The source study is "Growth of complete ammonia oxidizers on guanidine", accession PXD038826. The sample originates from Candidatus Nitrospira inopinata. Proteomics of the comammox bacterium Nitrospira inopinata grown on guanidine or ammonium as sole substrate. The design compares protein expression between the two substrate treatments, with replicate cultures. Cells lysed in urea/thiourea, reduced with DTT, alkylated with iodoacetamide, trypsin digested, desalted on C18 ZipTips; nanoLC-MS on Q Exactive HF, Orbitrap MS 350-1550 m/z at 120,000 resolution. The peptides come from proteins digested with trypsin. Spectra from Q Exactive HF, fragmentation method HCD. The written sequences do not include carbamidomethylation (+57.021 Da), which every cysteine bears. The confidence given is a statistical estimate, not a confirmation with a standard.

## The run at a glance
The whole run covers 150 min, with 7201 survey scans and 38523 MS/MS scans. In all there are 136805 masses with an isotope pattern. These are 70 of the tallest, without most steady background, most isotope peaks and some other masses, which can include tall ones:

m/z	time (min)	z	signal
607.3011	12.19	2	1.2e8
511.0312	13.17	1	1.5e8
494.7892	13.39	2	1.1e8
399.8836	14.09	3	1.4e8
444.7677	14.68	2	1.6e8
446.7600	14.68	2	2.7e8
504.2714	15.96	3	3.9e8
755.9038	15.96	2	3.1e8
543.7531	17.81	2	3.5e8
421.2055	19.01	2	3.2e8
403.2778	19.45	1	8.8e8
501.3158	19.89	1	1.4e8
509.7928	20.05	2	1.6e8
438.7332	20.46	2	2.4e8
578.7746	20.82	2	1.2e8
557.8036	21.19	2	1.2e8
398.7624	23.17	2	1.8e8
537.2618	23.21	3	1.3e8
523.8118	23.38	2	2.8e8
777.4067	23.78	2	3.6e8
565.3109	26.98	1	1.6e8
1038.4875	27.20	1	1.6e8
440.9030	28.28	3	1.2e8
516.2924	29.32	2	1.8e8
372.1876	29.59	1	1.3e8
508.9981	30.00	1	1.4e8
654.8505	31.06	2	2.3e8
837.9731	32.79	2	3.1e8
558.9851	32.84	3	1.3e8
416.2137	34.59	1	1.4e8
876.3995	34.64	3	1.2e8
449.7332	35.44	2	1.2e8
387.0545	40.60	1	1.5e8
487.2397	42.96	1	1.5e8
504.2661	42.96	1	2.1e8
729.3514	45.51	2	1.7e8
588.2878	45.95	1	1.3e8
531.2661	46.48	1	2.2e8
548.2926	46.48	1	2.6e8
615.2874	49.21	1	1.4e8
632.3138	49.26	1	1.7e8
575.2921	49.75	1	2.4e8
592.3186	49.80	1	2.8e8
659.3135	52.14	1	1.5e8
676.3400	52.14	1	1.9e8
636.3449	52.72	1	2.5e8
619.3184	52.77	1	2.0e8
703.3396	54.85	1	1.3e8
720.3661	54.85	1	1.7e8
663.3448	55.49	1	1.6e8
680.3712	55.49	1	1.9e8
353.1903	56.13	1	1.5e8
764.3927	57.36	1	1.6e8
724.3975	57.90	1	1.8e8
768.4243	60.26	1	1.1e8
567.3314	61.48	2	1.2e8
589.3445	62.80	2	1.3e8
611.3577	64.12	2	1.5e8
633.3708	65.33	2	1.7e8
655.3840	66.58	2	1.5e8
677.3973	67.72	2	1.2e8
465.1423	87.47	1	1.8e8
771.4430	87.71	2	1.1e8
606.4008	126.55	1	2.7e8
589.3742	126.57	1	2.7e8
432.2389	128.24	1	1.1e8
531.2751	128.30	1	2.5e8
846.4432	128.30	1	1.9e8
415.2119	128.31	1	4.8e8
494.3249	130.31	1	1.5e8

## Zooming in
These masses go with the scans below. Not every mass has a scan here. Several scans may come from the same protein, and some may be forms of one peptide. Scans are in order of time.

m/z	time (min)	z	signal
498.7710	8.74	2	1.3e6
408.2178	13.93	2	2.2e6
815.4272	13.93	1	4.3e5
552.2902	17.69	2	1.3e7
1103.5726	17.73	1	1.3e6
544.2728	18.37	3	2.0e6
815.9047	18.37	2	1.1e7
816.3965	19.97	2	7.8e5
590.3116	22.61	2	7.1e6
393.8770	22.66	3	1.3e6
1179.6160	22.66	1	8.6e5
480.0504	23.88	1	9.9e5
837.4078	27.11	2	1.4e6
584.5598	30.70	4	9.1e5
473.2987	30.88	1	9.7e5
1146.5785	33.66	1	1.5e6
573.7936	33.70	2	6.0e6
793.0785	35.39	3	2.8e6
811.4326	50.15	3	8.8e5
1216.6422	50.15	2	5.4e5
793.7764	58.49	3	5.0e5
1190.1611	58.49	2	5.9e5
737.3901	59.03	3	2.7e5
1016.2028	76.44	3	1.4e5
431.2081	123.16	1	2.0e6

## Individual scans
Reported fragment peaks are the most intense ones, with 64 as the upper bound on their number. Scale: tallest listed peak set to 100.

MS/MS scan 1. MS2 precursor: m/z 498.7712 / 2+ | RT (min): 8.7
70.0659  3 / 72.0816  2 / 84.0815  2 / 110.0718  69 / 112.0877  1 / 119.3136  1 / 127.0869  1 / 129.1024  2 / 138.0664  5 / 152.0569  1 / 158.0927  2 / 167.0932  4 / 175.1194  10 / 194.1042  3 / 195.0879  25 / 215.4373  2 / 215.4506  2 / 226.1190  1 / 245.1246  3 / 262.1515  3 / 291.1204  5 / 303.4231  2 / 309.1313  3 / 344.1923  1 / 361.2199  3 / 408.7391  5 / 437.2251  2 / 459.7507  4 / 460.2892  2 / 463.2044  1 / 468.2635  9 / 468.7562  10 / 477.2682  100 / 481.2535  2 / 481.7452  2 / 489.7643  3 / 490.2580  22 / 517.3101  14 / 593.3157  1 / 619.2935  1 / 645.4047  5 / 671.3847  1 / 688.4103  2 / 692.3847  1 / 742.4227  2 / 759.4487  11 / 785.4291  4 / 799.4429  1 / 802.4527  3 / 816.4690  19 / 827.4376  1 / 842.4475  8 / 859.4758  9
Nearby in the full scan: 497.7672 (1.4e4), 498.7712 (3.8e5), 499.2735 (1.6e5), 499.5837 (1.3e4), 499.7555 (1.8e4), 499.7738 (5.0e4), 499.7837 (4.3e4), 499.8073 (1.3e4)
Candidate: HGNK(+43.01)GVVSR [0.90]
Source protein: DNA-directed RNA polymerase subunit beta (rpoB, A0A0S4KTQ2, Candidatus Nitrospira)
Annotation:
* 72.0816 = immonium V
* 110.0718 = immonium H
* 112.0877 = immonium R-NH3
* 158.0927 = y1-NH3
* 167.0932 = a2
* 175.1194 = y1
* 195.0879 = b2
* 245.1246 = y2-NH3
* 262.1515 = y2
* 291.1204 = b3-H2O
* 309.1313 = b3
* 344.1923 = y3-NH3
* 361.2199 = y3
* 460.2892 = y4
* 463.2044 = b4-NH3
* 489.7643 = prec-H2O++
* 490.2580 = prec-NH3++
* 517.3101 = y5
* 619.2935 = b6-NH3
* 671.3847 = y6-NH3
* 688.4103 = y6
* 785.4291 = y7-NH3
* 802.4527 = y7
* 842.4475 = y8-NH3
* 859.4758 = y8

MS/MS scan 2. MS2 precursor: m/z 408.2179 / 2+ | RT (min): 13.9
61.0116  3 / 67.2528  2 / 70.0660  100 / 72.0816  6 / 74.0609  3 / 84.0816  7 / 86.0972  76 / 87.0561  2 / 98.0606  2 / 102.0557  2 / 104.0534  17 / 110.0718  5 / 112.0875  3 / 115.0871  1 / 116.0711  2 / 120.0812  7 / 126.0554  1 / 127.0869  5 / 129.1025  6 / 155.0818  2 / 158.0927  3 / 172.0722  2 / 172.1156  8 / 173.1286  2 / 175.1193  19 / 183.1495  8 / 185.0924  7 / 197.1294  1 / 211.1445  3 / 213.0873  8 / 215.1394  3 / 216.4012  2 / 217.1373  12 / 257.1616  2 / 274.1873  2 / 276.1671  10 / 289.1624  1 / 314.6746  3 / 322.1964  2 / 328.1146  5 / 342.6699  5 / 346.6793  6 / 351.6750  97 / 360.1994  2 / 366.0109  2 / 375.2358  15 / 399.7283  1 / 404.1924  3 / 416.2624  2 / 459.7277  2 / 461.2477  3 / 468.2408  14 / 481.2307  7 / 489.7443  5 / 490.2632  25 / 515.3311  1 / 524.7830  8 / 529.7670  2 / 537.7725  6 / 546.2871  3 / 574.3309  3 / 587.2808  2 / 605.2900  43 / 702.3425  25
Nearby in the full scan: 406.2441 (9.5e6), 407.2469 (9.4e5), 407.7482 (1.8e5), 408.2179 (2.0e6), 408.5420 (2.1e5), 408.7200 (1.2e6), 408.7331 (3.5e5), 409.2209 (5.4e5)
Candidate: LPDDTVR [0.99]
Source protein: DNA-directed RNA polymerase subunit beta (rpoB, A0A0S4KTQ2, Candidatus Nitrospira)
Annotation:
* 70.0660 = immonium P
* 72.0816 = immonium V
* 74.0609 = immonium T
* 86.0972 = immonium L/I
* 112.0875 = immonium R-NH3
* 158.0927 = y1-NH3
* 175.1193 = y1
* 183.1495 = a2
* 185.0924 = int(PD-CO)
* 211.1445 = b2
* 213.0873 = int(PD)
* 257.1616 = y2-NH3
* 274.1873 = y2
* 328.1146 = int(PDD)
* 342.6699 = y6-H2O++
* 351.6750 = y6++
* 375.2358 = y3
* 490.2632 = y4
* 587.2808 = y5-H2O
* 605.2900 = y5
* 702.3425 = y6

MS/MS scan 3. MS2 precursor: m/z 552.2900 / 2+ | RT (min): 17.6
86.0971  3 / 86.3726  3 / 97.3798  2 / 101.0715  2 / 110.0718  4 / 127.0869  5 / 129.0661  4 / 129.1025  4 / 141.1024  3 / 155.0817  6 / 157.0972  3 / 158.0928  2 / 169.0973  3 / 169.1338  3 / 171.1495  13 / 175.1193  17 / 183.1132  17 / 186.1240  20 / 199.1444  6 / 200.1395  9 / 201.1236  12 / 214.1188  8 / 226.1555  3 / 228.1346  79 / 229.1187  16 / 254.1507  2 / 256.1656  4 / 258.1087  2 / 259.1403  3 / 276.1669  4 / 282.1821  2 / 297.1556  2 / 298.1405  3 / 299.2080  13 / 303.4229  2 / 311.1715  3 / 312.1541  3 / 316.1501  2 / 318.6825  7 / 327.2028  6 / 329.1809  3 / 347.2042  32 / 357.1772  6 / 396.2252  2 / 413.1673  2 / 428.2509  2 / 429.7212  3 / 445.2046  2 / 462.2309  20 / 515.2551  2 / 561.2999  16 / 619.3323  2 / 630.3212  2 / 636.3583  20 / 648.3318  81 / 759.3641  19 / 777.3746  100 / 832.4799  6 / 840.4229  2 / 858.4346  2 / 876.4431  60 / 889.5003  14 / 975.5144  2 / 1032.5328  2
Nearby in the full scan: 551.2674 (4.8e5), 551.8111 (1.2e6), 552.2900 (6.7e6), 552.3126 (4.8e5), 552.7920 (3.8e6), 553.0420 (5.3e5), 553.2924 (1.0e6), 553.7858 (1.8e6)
Candidate: AGVVESVDATR [0.99]
Source protein: DNA-directed RNA polymerase subunit beta (rpoB, A0A0S4KTQ2, Candidatus Nitrospira)
Annotation:
* 101.0715 = a2
* 129.0661 = b2
* 129.1025 = int(GV-CO)
* 157.0972 = int(GV)
* 158.0928 = y1-NH3
* 171.1495 = int(VV-CO)
* 175.1193 = y1
* 199.1444 = int(VV)
* 200.1395 = a3
* 201.1236 = int(VE-CO)
* 228.1346 = b3
* 229.1187 = int(VE)
* 256.1656 = int(GVV)
* 259.1403 = y2-NH3
* 276.1669 = y2
* 298.1405 = int(VES-H2O)
* 299.2080 = a4
* 316.1501 = int(VES)
* 327.2028 = b4
* 347.2042 = y3
* 429.7212 = y8-H2O++
* 445.2046 = y4-NH3
* 462.2309 = y4
* 561.2999 = y5
* 630.3212 = y6-H2O
* 648.3318 = y6
* 759.3641 = y7-H2O
* 777.3746 = y7
* 858.4346 = y8-H2O
* 876.4431 = y8
* 975.5144 = y9
* 1032.5328 = y10

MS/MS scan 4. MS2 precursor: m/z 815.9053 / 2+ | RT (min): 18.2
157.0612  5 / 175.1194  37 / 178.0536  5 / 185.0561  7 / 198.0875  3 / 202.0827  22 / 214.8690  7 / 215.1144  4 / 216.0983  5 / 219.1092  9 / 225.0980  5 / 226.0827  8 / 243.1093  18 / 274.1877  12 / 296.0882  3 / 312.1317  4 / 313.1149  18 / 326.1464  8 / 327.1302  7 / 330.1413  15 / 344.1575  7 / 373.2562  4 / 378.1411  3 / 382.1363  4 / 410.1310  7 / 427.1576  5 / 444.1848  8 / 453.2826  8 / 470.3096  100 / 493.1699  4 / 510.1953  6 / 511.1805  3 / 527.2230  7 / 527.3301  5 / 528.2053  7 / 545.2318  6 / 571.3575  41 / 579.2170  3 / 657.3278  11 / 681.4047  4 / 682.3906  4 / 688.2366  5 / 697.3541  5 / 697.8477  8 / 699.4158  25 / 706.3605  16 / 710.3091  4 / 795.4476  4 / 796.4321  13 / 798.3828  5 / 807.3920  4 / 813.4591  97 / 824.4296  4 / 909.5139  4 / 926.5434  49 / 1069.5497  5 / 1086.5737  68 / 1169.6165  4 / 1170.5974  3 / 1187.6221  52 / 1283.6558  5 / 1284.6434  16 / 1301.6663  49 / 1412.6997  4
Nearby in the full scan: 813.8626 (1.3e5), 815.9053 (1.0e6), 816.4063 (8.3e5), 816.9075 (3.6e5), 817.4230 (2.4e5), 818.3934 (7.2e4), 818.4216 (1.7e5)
Candidate: SNQNTCINQTPVVR [0.99]
Source protein: DNA-directed RNA polymerase subunit beta (rpoB, A0A0S4KTQ2, Candidatus Nitrospira)
Annotation:
* 175.1194 = y1
* 185.0561 = b2-NH3
* 198.0875 = int(NT-H2O)
* 202.0827 = b2
* 215.1144 = int(NQ-CO)
* 216.0983 = int(NT)
* 243.1093 = int(NQ)
* 274.1877 = y2
* 312.1317 = b3-H2O
* 313.1149 = b3-NH3
* 326.1464 = int(QNT-H2O)
* 330.1413 = b3
* 344.1575 = int(QNT)
* 373.2562 = y3
* 427.1576 = b4-NH3
* 444.1848 = b4
* 453.2826 = y4-NH3
* 470.3096 = y4
* 527.2230 = b5-H2O
* 528.2053 = b5-NH3
* 545.2318 = b5
* 571.3575 = y5
* 681.4047 = y6-H2O
* 682.3906 = y6-NH3
* 688.2366 = b6-NH3
* 699.4158 = y6
* 706.3605 = y12-H2O++
* 795.4476 = y7-H2O
* 796.4321 = y7-NH3
* 807.3920 = prec-NH3++
* 813.4591 = y7
* 909.5139 = y8-NH3
* 926.5434 = y8
* 1069.5497 = y9-NH3
* 1086.5737 = y9
* 1169.6165 = y10-H2O
* 1170.5974 = y10-NH3
* 1187.6221 = y10
* 1283.6558 = y11-H2O
* 1284.6434 = y11-NH3
* 1301.6663 = y11
* 1412.6997 = y12-NH3

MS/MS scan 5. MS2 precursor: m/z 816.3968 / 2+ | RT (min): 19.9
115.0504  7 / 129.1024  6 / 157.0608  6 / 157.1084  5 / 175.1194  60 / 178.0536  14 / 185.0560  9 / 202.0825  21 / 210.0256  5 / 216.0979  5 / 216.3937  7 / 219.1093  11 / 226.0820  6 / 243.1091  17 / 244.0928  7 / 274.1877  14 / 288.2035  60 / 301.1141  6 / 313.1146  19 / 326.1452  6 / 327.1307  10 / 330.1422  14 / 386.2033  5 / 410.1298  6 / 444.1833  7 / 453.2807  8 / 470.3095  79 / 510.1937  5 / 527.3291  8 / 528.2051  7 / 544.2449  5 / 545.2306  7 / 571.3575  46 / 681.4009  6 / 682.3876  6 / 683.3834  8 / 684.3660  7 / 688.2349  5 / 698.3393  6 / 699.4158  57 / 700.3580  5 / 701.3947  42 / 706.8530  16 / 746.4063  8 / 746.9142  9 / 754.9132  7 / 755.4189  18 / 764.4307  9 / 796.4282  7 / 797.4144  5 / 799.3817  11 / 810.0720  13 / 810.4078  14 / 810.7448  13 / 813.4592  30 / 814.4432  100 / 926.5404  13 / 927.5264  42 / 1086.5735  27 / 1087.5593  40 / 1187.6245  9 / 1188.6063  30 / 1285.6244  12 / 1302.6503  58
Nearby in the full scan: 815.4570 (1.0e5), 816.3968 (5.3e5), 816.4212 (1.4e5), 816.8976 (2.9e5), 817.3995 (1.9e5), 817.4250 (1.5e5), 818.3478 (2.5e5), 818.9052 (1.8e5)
Compared with scan 4, this peptide measures about 0.98 Da heavier. The peaks in common include that scan's b3, b4, b5, y1, y2, y4, y5 and y6. Shifted by that mass: scan 4's y7 to 814.4432, y8 to 927.5264, y9 to 1087.5593, y10 to 1188.6063, y11 to 1302.6503.
Candidate: SNQNTCIN(+0.98)QTPVVR [0.99]
Source protein: DNA-directed RNA polymerase subunit beta (rpoB, A0A0S4KTQ2, Candidatus Nitrospira)
Annotation:
* 157.1084 = y1-H2O
* 175.1194 = y1
* 185.0560 = b2-NH3
* 202.0825 = b2
* 216.0979 = int(NT)
* 243.1091 = int(NQ)
* 244.0928 = int(N(+0.98)Q)
* 274.1877 = y2
* 313.1146 = b3-NH3
* 330.1422 = b3
* 444.1833 = b4
* 453.2807 = y4-NH3
* 470.3095 = y4
* 528.2051 = b5-NH3
* 545.2306 = b5
* 571.3575 = y5
* 681.4009 = y6-H2O
* 682.3876 = y6-NH3
* 688.2349 = b6-NH3
* 699.4158 = y6
* 706.8530 = y12-H2O++
* 796.4282 = y7-H2O
* 797.4144 = y7-NH3
* 814.4432 = y7
* 927.5264 = y8
* 1087.5593 = y9
* 1188.6063 = y10
* 1285.6244 = y11-NH3
* 1302.6503 = y11

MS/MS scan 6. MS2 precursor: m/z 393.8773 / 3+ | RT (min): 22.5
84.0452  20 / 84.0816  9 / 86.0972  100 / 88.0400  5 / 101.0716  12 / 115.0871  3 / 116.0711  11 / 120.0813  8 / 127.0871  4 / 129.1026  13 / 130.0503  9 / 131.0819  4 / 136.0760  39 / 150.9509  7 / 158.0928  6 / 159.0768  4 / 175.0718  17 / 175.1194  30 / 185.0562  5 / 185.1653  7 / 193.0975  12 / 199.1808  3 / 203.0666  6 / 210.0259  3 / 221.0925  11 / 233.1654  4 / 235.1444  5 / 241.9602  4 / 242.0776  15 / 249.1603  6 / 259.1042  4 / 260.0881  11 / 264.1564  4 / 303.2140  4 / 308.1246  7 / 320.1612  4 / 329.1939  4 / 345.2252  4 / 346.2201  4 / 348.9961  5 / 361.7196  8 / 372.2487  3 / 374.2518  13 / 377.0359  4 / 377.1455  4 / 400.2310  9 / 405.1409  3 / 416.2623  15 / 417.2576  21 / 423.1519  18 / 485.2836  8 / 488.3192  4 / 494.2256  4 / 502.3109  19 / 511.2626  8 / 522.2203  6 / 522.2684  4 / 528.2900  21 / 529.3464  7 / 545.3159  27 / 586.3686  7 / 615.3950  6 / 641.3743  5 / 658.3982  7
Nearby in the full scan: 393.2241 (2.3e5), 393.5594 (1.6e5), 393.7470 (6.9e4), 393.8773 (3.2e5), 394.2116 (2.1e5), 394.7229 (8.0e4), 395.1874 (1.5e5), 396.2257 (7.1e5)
Candidate: DSGYVIQAK(+43.01)R [0.90]
Source protein: DNA-directed RNA polymerase subunit beta (rpoB, A0A0S4KTQ2, Candidatus Nitrospira)
Annotation:
* 84.0452 = immonium Q-NH3
* 86.0972 = immonium L/I
* 88.0400 = a1
* 101.0716 = immonium Q
* 136.0760 = immonium Y
* 158.0928 = y1-NH3
* 175.0718 = a2
* 175.1194 = y1
* 185.0562 = b2-H2O
* 193.0975 = int(GY-CO)
* 203.0666 = b2
* 221.0925 = int(GY)
* 242.0776 = b3-H2O
* 260.0881 = b3
* 308.1246 = int(SGY)
* 320.1612 = int(GYV)
* 329.1939 = y2-NH3
* 346.2201 = y2
* 400.2310 = y3-NH3
* 405.1409 = b4-H2O
* 417.2576 = y3
* 423.1519 = b4
* 494.2256 = a5
* 522.2203 = b5
* 528.2900 = y4-NH3
* 545.3159 = y4
* 641.3743 = y5-NH3
* 658.3982 = y5

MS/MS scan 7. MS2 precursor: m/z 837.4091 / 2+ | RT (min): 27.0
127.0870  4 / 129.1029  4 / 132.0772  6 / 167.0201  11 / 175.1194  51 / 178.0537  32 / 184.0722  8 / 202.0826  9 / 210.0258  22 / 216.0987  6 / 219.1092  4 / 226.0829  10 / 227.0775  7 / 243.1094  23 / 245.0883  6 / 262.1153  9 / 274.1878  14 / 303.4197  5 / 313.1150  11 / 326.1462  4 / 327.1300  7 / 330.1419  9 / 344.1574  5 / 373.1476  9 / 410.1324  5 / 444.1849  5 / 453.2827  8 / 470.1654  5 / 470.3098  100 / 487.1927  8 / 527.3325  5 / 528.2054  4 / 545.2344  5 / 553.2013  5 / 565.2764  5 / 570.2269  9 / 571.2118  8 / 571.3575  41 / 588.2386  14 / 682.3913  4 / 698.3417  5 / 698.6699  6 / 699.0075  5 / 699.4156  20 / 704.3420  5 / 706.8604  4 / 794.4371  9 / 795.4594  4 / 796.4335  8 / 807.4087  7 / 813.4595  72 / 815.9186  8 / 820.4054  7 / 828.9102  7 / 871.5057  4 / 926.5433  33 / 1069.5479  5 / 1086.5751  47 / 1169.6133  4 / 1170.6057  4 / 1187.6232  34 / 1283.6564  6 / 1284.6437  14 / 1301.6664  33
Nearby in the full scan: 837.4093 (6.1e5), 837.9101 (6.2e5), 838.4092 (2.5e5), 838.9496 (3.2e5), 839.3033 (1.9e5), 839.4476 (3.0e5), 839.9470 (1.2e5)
Against scan 4, the neutral mass is about 43.01 Da heavier. Shared peaks include that scan's y4, y5, y6, y7, y8, y9, y10 and y11. Shifted by that mass: scan 4's b2 to 245.0883, b3 to 373.1476, b4 to 487.1927, b5 to 588.2386.
Candidate: (+43.01)-SNQNTCINQTPVVR [0.85]
Source protein: DNA-directed RNA polymerase subunit beta (rpoB, A0A0S4KTQ2, Candidatus Nitrospira)
Annotation:
* 175.1194 = y1
* 216.0987 = int(NT)
* 227.0775 = b2-H2O
* 243.1094 = int(NQ)
* 245.0883 = b2
* 274.1878 = y2
* 326.1462 = int(QNT-H2O)
* 344.1574 = int(QNT)
* 373.1476 = b3
* 453.2827 = y4-NH3
* 470.1654 = b4-NH3
* 470.3098 = y4
* 487.1927 = b4
* 570.2269 = b5-H2O
* 571.2118 = b5-NH3
* 571.3575 = y5
* 588.2386 = b5
* 682.3913 = y6-NH3
* 699.4156 = y6
* 796.4335 = y7-NH3
* 813.4595 = y7
* 926.5433 = y8
* 1069.5479 = y9-NH3
* 1086.5751 = y9
* 1169.6133 = y10-H2O
* 1170.6057 = y10-NH3
* 1187.6232 = y10
* 1283.6564 = y11-H2O
* 1284.6437 = y11-NH3
* 1301.6664 = y11

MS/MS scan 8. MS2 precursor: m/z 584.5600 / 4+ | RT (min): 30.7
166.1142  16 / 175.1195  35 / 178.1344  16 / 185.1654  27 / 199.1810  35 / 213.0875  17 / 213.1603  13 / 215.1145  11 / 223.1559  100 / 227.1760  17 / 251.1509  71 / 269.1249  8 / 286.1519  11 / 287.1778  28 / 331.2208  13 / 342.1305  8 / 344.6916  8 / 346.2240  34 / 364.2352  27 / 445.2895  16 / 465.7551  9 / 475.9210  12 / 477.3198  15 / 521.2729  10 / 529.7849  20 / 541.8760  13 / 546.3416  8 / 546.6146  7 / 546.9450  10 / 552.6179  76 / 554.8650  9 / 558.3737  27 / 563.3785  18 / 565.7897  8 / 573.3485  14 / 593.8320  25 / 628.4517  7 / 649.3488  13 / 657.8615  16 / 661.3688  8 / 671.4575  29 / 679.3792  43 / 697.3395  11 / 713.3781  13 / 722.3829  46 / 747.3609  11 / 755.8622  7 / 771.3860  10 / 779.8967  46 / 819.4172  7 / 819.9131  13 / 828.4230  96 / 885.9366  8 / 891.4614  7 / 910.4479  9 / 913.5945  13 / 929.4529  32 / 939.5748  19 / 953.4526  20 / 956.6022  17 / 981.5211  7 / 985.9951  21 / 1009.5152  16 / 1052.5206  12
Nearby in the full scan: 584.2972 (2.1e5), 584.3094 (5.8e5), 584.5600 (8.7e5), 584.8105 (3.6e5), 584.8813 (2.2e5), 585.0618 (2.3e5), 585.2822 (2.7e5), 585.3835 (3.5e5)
Candidate: HIILSDPDEQKQLEDIERR picked at isotope +1 [0.99]
Source protein: DNA-directed RNA polymerase subunit beta (rpoB, A0A0S4KTQ2, Candidatus Nitrospira)
Annotation:
* 166.1142 = y2++
* 175.1195 = y1
* 199.1810 = int(II-CO)
* 213.0875 = int(DP)
* 223.1559 = a2
* 227.1760 = int(II)
* 251.1509 = b2
* 286.1519 = int(ER)
* 287.1778 = y4++
* 331.2208 = y2
* 342.1305 = int(PDE)
* 344.6916 = y5++
* 346.2240 = b3-H2O
* 364.2352 = b3
* 465.7551 = y7++
* 477.3198 = b4
* 521.2729 = y8-NH3++
* 529.7849 = y8++
* 546.3416 = b5-H2O
* 552.6179 = y13+++
* 573.3485 = y4
* 593.8320 = y9++
* 649.3488 = y10-NH3++
* 657.8615 = y10++
* 661.3688 = b6-H2O
* 679.3792 = b6
* 713.3781 = y11-H2O++
* 722.3829 = y11++
* 771.3860 = y12-NH3++
* 779.8967 = y12++
* 819.4172 = y13-H2O++
* 819.9131 = y13-NH3++
* 828.4230 = y13++
* 885.9366 = y14++
* 891.4614 = b8
* 929.4529 = y15++
* 985.9951 = y16++

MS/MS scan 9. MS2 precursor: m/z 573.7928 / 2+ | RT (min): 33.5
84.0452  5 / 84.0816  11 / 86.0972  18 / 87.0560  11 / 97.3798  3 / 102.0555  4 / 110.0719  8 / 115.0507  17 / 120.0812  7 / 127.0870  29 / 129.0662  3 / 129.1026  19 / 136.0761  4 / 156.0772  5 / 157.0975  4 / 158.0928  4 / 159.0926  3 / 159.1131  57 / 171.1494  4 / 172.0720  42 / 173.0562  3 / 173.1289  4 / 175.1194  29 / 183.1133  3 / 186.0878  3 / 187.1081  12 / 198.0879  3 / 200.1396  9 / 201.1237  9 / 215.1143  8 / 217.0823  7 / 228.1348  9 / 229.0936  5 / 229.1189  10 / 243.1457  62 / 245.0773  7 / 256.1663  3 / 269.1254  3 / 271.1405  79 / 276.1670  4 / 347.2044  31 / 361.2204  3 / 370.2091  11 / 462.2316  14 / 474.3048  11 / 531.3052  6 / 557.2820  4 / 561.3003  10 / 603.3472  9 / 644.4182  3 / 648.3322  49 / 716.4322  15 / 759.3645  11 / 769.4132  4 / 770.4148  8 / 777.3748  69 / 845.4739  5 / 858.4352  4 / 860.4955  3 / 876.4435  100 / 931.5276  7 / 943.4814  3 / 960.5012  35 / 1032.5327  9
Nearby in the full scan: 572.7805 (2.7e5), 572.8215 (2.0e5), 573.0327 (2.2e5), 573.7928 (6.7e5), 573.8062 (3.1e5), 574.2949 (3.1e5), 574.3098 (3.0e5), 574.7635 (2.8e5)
Against scan 3, this peptide measures about 43.01 Da heavier. Shared peaks include scan 3's y2, y3, y4, y5, y6, y7, y8 and y10. Shifted by that mass: scan 3's b2 to 172.0720, b3 to 271.1405, b4 to 370.2091.
Candidate: (+43.01)-AGVVESVDATR [0.90]
Source protein: DNA-directed RNA polymerase subunit beta (rpoB, A0A0S4KTQ2, Candidatus Nitrospira)
Annotation:
* 84.0452 = immonium E-H2O
* 87.0560 = a1
* 102.0555 = immonium E
* 115.0507 = b1
* 129.1026 = int(GV-CO)
* 157.0975 = int(GV)
* 158.0928 = y1-NH3
* 159.1131 = int(SV-CO)
* 172.0720 = b2
* 175.1194 = y1
* 187.1081 = int(SV)
* 201.1237 = int(VE-CO)
* 217.0823 = int(ES)
* 229.1189 = int(VE)
* 243.1457 = a3
* 256.1663 = int(GVV)
* 271.1405 = b3
* 276.1670 = y2
* 347.2044 = y3
* 370.2091 = b4
* 462.2316 = y4
* 561.3003 = y5
* 648.3322 = y6
* 759.3645 = y7-H2O
* 777.3748 = y7
* 858.4352 = y8-H2O
* 876.4435 = y8
* 1032.5327 = y10

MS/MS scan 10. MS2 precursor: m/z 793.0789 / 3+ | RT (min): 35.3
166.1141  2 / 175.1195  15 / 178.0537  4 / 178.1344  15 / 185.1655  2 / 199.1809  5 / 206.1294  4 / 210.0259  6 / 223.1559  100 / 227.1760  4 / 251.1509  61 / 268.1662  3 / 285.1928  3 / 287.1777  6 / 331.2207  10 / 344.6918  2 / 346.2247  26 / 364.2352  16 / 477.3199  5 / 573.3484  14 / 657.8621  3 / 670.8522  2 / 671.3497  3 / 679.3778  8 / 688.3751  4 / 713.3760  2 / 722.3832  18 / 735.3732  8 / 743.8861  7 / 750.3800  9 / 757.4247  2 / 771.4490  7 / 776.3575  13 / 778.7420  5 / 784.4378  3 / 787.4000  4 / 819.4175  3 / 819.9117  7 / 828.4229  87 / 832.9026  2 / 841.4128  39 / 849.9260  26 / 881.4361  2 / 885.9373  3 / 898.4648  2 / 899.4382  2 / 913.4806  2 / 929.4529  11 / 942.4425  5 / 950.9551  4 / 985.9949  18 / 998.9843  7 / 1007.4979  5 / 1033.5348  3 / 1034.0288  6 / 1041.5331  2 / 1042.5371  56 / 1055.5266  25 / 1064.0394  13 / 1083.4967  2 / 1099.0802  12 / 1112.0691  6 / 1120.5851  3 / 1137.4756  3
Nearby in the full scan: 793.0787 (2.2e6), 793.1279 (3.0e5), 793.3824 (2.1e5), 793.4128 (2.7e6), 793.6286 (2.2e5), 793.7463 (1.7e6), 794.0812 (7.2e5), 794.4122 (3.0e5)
Candidate: HIILSDPDEQK(+43.01)QLEDIERR [0.65]
Source protein: DNA-directed RNA polymerase subunit beta (rpoB, A0A0S4KTQ2, Candidatus Nitrospira), if the peptide is right
Annotation:
* 166.1141 = y2++
* 175.1195 = y1
* 199.1809 = int(II-CO)
* 223.1559 = a2
* 227.1760 = int(II)
* 251.1509 = b2
* 287.1777 = y4++
* 331.2207 = y2
* 344.6918 = y5++
* 346.2247 = b3-H2O
* 364.2352 = b3
* 477.3199 = b4
* 573.3484 = y4
* 670.8522 = y10-NH3++
* 671.3497 = y5-NH3
* 679.3778 = b6
* 688.3751 = y5
* 735.3732 = y11-NH3++
* 743.8861 = y11++
* 787.4000 = prec-NH3+++
* 841.4128 = y13-NH3++
* 849.9260 = y13++
* 913.4806 = y7-NH3
* 942.4425 = y15-NH3++
* 950.9551 = y15++
* 998.9843 = y16-NH3++
* 1007.4979 = y16++
* 1041.5331 = y8-NH3
* 1055.5266 = y17-NH3++
* 1064.0394 = y17++
* 1112.0691 = y18-NH3++
* 1120.5851 = y18++

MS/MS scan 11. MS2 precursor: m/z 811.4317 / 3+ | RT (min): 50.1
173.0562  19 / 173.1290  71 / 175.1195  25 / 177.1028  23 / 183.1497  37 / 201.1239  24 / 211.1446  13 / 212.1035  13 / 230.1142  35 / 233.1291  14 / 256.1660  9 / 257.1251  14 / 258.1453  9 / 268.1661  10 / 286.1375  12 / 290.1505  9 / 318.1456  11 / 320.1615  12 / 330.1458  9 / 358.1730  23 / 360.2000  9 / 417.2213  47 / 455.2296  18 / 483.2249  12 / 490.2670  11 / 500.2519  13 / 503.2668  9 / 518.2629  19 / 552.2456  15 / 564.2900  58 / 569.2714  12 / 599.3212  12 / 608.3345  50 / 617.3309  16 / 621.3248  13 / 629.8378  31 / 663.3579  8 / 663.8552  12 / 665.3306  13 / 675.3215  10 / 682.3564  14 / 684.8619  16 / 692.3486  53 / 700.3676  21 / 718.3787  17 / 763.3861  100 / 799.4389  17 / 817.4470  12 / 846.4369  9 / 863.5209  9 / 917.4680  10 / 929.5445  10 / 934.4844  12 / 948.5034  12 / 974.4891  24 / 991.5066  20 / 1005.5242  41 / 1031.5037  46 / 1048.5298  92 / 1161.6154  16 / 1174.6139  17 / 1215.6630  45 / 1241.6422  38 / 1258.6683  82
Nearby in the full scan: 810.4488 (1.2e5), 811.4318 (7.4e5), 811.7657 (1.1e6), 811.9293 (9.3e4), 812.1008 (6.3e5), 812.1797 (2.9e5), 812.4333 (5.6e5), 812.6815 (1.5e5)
Candidate: SIGPYSLVTQQPLGGK(+43.01)AQFGGQR [0.90]
Source protein: DNA-directed RNA polymerase subunit beta (rpoB, A0A0S4KTQ2, Candidatus Nitrospira)
Annotation:
* 173.1290 = a2
* 175.1195 = y1
* 183.1497 = int(PL-CO)
* 201.1239 = b2
* 211.1446 = int(PL)
* 212.1035 = int(TQ-H2O)
* 230.1142 = int(TQ)
* 257.1251 = int(QQ)
* 258.1453 = b3
* 268.1661 = int(IGP)
* 318.1456 = int(GPY)
* 358.1730 = int(TQQ)
* 360.2000 = y3
* 417.2213 = y4
* 455.2296 = int(TQQP)
* 490.2670 = a5
* 500.2519 = b5-H2O
* 518.2629 = b5
* 564.2900 = y5
* 621.3248 = y12-NH3++
* 629.8378 = y12++
* 675.3215 = y6-NH3
* 692.3486 = y6
* 700.3676 = b7-H2O
* 718.3787 = b7
* 763.3861 = y7
* 799.4389 = b8-H2O
* 817.4470 = b8
* 917.4680 = y8-NH3
* 934.4844 = y8
* 974.4891 = y9-NH3
* 991.5066 = y9
* 1031.5037 = y10-NH3
* 1048.5298 = y10
* 1161.6154 = y11
* 1174.6139 = b11
* 1241.6422 = y12-NH3
* 1258.6683 = y12

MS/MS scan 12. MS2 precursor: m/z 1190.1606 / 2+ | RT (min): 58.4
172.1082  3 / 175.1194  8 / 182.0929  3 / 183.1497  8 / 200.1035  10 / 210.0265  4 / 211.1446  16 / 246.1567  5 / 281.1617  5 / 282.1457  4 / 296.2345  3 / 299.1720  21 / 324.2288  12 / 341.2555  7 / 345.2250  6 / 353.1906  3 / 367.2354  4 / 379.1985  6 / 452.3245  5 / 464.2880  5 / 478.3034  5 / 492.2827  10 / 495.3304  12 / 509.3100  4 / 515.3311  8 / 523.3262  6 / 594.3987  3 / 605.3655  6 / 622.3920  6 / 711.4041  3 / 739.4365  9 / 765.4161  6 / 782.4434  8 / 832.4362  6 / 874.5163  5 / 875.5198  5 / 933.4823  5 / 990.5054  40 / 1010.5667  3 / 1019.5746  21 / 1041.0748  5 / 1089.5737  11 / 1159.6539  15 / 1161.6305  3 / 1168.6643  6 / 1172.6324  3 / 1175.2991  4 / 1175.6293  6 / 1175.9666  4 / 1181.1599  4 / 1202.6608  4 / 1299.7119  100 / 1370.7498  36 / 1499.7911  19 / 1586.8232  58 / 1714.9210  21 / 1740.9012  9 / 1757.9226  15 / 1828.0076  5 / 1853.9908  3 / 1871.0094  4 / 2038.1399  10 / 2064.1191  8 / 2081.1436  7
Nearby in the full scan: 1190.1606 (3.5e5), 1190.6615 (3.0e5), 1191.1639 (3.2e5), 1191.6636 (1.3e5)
Candidate: QAVPLIK(+43.01)SEAPLVGTGMEAVVAR [0.90]
Source protein: DNA-directed RNA polymerase subunit beta (rpoB, A0A0S4KTQ2, Candidatus Nitrospira)
Annotation:
* 172.1082 = a2
* 175.1194 = y1
* 182.0929 = b2-H2O
* 183.1497 = int(PL-CO)
* 200.1035 = b2
* 211.1446 = int(PL)
* 246.1567 = y2
* 281.1617 = b3-H2O
* 282.1457 = b3-NH3
* 299.1720 = b3
* 324.2288 = int(PLI)
* 345.2250 = y3
* 367.2354 = int(PLVG)
* 379.1985 = b4-NH3
* 492.2827 = b5-NH3
* 495.3304 = int(PLIK(+43.01))
* 509.3100 = b5
* 515.3311 = y5
* 594.3987 = a6
* 605.3655 = b6-NH3
* 622.3920 = b6
* 711.4041 = int(PLIK(+43.01)SE)
* 832.4362 = y8
* 933.4823 = y9
* 990.5054 = y10
* 1041.0748 = y20++
* 1089.5737 = y11
* 1159.6539 = b11-H2O
* 1181.1599 = prec-H2O++
* 1202.6608 = y12
* 1299.7119 = y13
* 1370.7498 = y14
* 1499.7911 = y15
* 1586.8232 = y16
* 1740.9012 = y17-NH3
* 1757.9226 = y17
* 1853.9908 = y18-NH3
* 1871.0094 = y18
* 2064.1191 = y20-NH3
* 2081.1436 = y20

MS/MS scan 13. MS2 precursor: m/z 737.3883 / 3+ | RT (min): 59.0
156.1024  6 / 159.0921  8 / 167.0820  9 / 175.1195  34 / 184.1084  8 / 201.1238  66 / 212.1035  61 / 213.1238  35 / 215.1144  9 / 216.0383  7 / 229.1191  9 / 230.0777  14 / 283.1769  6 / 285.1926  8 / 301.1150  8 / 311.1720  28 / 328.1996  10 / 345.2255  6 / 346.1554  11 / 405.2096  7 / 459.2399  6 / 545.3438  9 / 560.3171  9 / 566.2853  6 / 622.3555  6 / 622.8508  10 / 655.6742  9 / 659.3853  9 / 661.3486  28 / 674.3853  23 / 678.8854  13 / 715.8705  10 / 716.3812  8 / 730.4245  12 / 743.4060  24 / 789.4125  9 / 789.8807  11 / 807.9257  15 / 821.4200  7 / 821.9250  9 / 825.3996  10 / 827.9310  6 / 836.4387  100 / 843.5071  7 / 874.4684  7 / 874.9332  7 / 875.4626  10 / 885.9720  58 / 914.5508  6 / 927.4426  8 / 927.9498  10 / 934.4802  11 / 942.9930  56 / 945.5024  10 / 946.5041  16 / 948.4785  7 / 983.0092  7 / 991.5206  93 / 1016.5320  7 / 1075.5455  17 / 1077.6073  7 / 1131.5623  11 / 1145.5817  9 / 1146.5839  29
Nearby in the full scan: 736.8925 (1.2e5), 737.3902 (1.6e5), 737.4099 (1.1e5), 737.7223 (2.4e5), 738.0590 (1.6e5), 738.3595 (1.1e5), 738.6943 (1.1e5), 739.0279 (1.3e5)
Candidate: DIPNVGEEALRNLDESGIIR [0.98]
Source protein: DNA-directed RNA polymerase subunit beta (rpoB, A0A0S4KTQ2, Candidatus Nitrospira)
Annotation:
* 175.1195 = y1
* 184.1084 = int(PN-CO)
* 201.1238 = a2
* 212.1035 = int(PN)
* 229.1191 = b2
* 311.1720 = int(PNV)
* 545.3438 = y5
* 661.3486 = y18+++
* 674.3853 = y6
* 678.8854 = y12++
* 743.4060 = y13++
* 789.4125 = y7
* 807.9257 = y14++
* 827.9310 = y15-NH3++
* 836.4387 = y15++
* 885.9720 = y16++
* 934.4802 = y17-NH3++
* 942.9930 = y17++
* 983.0092 = y18-NH3++
* 991.5206 = y18++
* 1016.5320 = y9

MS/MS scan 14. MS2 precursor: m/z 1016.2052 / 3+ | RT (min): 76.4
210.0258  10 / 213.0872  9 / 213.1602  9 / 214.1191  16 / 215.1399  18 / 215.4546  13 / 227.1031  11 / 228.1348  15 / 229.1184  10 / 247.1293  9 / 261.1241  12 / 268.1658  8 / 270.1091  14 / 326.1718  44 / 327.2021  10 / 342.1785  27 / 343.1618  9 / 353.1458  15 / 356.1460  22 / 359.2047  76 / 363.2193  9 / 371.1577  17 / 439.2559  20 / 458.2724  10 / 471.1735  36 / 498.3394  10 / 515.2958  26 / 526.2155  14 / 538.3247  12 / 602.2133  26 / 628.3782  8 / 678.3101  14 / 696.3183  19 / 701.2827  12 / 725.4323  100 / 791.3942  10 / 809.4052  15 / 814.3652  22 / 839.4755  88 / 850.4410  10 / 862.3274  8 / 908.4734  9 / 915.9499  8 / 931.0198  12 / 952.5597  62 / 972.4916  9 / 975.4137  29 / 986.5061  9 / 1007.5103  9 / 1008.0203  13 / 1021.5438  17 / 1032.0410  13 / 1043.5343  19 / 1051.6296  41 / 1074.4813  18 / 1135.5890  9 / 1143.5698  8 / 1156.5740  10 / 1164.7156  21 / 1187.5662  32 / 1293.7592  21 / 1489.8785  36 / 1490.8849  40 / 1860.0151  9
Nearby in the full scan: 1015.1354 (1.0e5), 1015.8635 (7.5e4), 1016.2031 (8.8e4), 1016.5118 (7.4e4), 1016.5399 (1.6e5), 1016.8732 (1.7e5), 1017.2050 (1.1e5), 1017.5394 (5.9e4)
Candidate: VLPEEDMPYLPDGTPVEIVLNPLGVPSR [0.99]
Source protein: DNA-directed RNA polymerase subunit beta (rpoB, A0A0S4KTQ2, Candidatus Nitrospira)
Annotation:
* 213.0872 = int(PD)
* 213.1602 = b2
* 227.1031 = int(PE)
* 228.1348 = int(LN)
* 229.1184 = int(VE)
* 261.1241 = int(PY)
* 268.1658 = int(PLG)
* 270.1091 = int(PDG)
* 326.1718 = int(LPD)
* 327.2021 = int(VLN)
* 342.1785 = y3-NH3
* 356.1460 = int(PEE)
* 359.2047 = y3
* 363.2193 = y7++
* 371.1577 = int(PDGT)
* 439.2559 = b4
* 458.2724 = y4
* 471.1735 = int(PEED)
* 515.2958 = y5
* 538.3247 = int(PVEIV)
* 602.2133 = int(PEEDM)
* 628.3782 = y6
* 725.4323 = y7
* 814.3652 = b7
* 839.4755 = y8
* 952.5597 = y9
* 1051.6296 = y10
* 1074.4813 = b9
* 1164.7156 = y11
* 1187.5662 = b10
* 1293.7592 = y12
* 1489.8785 = y14
* 1490.8849 = y14 isotope
* 1860.0151 = y18

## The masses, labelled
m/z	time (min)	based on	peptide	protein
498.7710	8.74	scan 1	HGNK(+43.01)GVVSR	rpoB
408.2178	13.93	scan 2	LPDDTVR	rpoB
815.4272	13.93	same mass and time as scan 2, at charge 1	LPDDTVR	rpoB
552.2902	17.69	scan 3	AGVVESVDATR	rpoB
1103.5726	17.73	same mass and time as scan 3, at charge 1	AGVVESVDATR	rpoB
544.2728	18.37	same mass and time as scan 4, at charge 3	SNQNTCINQTPVVR	rpoB
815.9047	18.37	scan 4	SNQNTCINQTPVVR	rpoB
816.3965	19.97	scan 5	SNQNTCIN(+0.98)QTPVVR	rpoB
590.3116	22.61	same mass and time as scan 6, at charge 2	DSGYVIQAK(+43.01)R	rpoB
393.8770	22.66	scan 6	DSGYVIQAK(+43.01)R	rpoB
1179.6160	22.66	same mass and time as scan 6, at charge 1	DSGYVIQAK(+43.01)R	rpoB
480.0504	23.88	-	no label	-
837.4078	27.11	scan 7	(+43.01)-SNQNTCINQTPVVR	rpoB
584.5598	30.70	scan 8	HIILSDPDEQKQLEDIERR picked at isotope +1	rpoB
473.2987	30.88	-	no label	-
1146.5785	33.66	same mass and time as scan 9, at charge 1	(+43.01)-AGVVESVDATR	rpoB
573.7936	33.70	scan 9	(+43.01)-AGVVESVDATR	rpoB
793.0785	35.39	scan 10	HIILSDPDEQK(+43.01)QLEDIERR (uncertain)	rpoB, if the peptide is right
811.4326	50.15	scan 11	SIGPYSLVTQQPLGGK(+43.01)AQFGGQR	rpoB
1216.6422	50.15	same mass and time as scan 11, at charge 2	SIGPYSLVTQQPLGGK(+43.01)AQFGGQR	rpoB
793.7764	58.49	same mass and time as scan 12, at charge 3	QAVPLIK(+43.01)SEAPLVGTGMEAVVAR	rpoB
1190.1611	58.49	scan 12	QAVPLIK(+43.01)SEAPLVGTGMEAVVAR	rpoB
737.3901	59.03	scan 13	DIPNVGEEALRNLDESGIIR	rpoB
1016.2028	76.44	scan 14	VLPEEDMPYLPDGTPVEIVLNPLGVPSR	rpoB
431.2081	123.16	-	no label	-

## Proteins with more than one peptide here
- Scans 1, 2, 3, 4, 5, 6, 7, 8, 9, 11, 12, 13 and 14: 10 peptides of DNA-directed RNA polymerase subunit beta (rpoB, A0A0S4KTQ2, Candidatus Nitrospira). These scans cover residues 695-738, 767-780, 861-880, 1020-1045, 1098-1134 and 1221-1243 of its 1318 residues. Scan 10 may belong here too.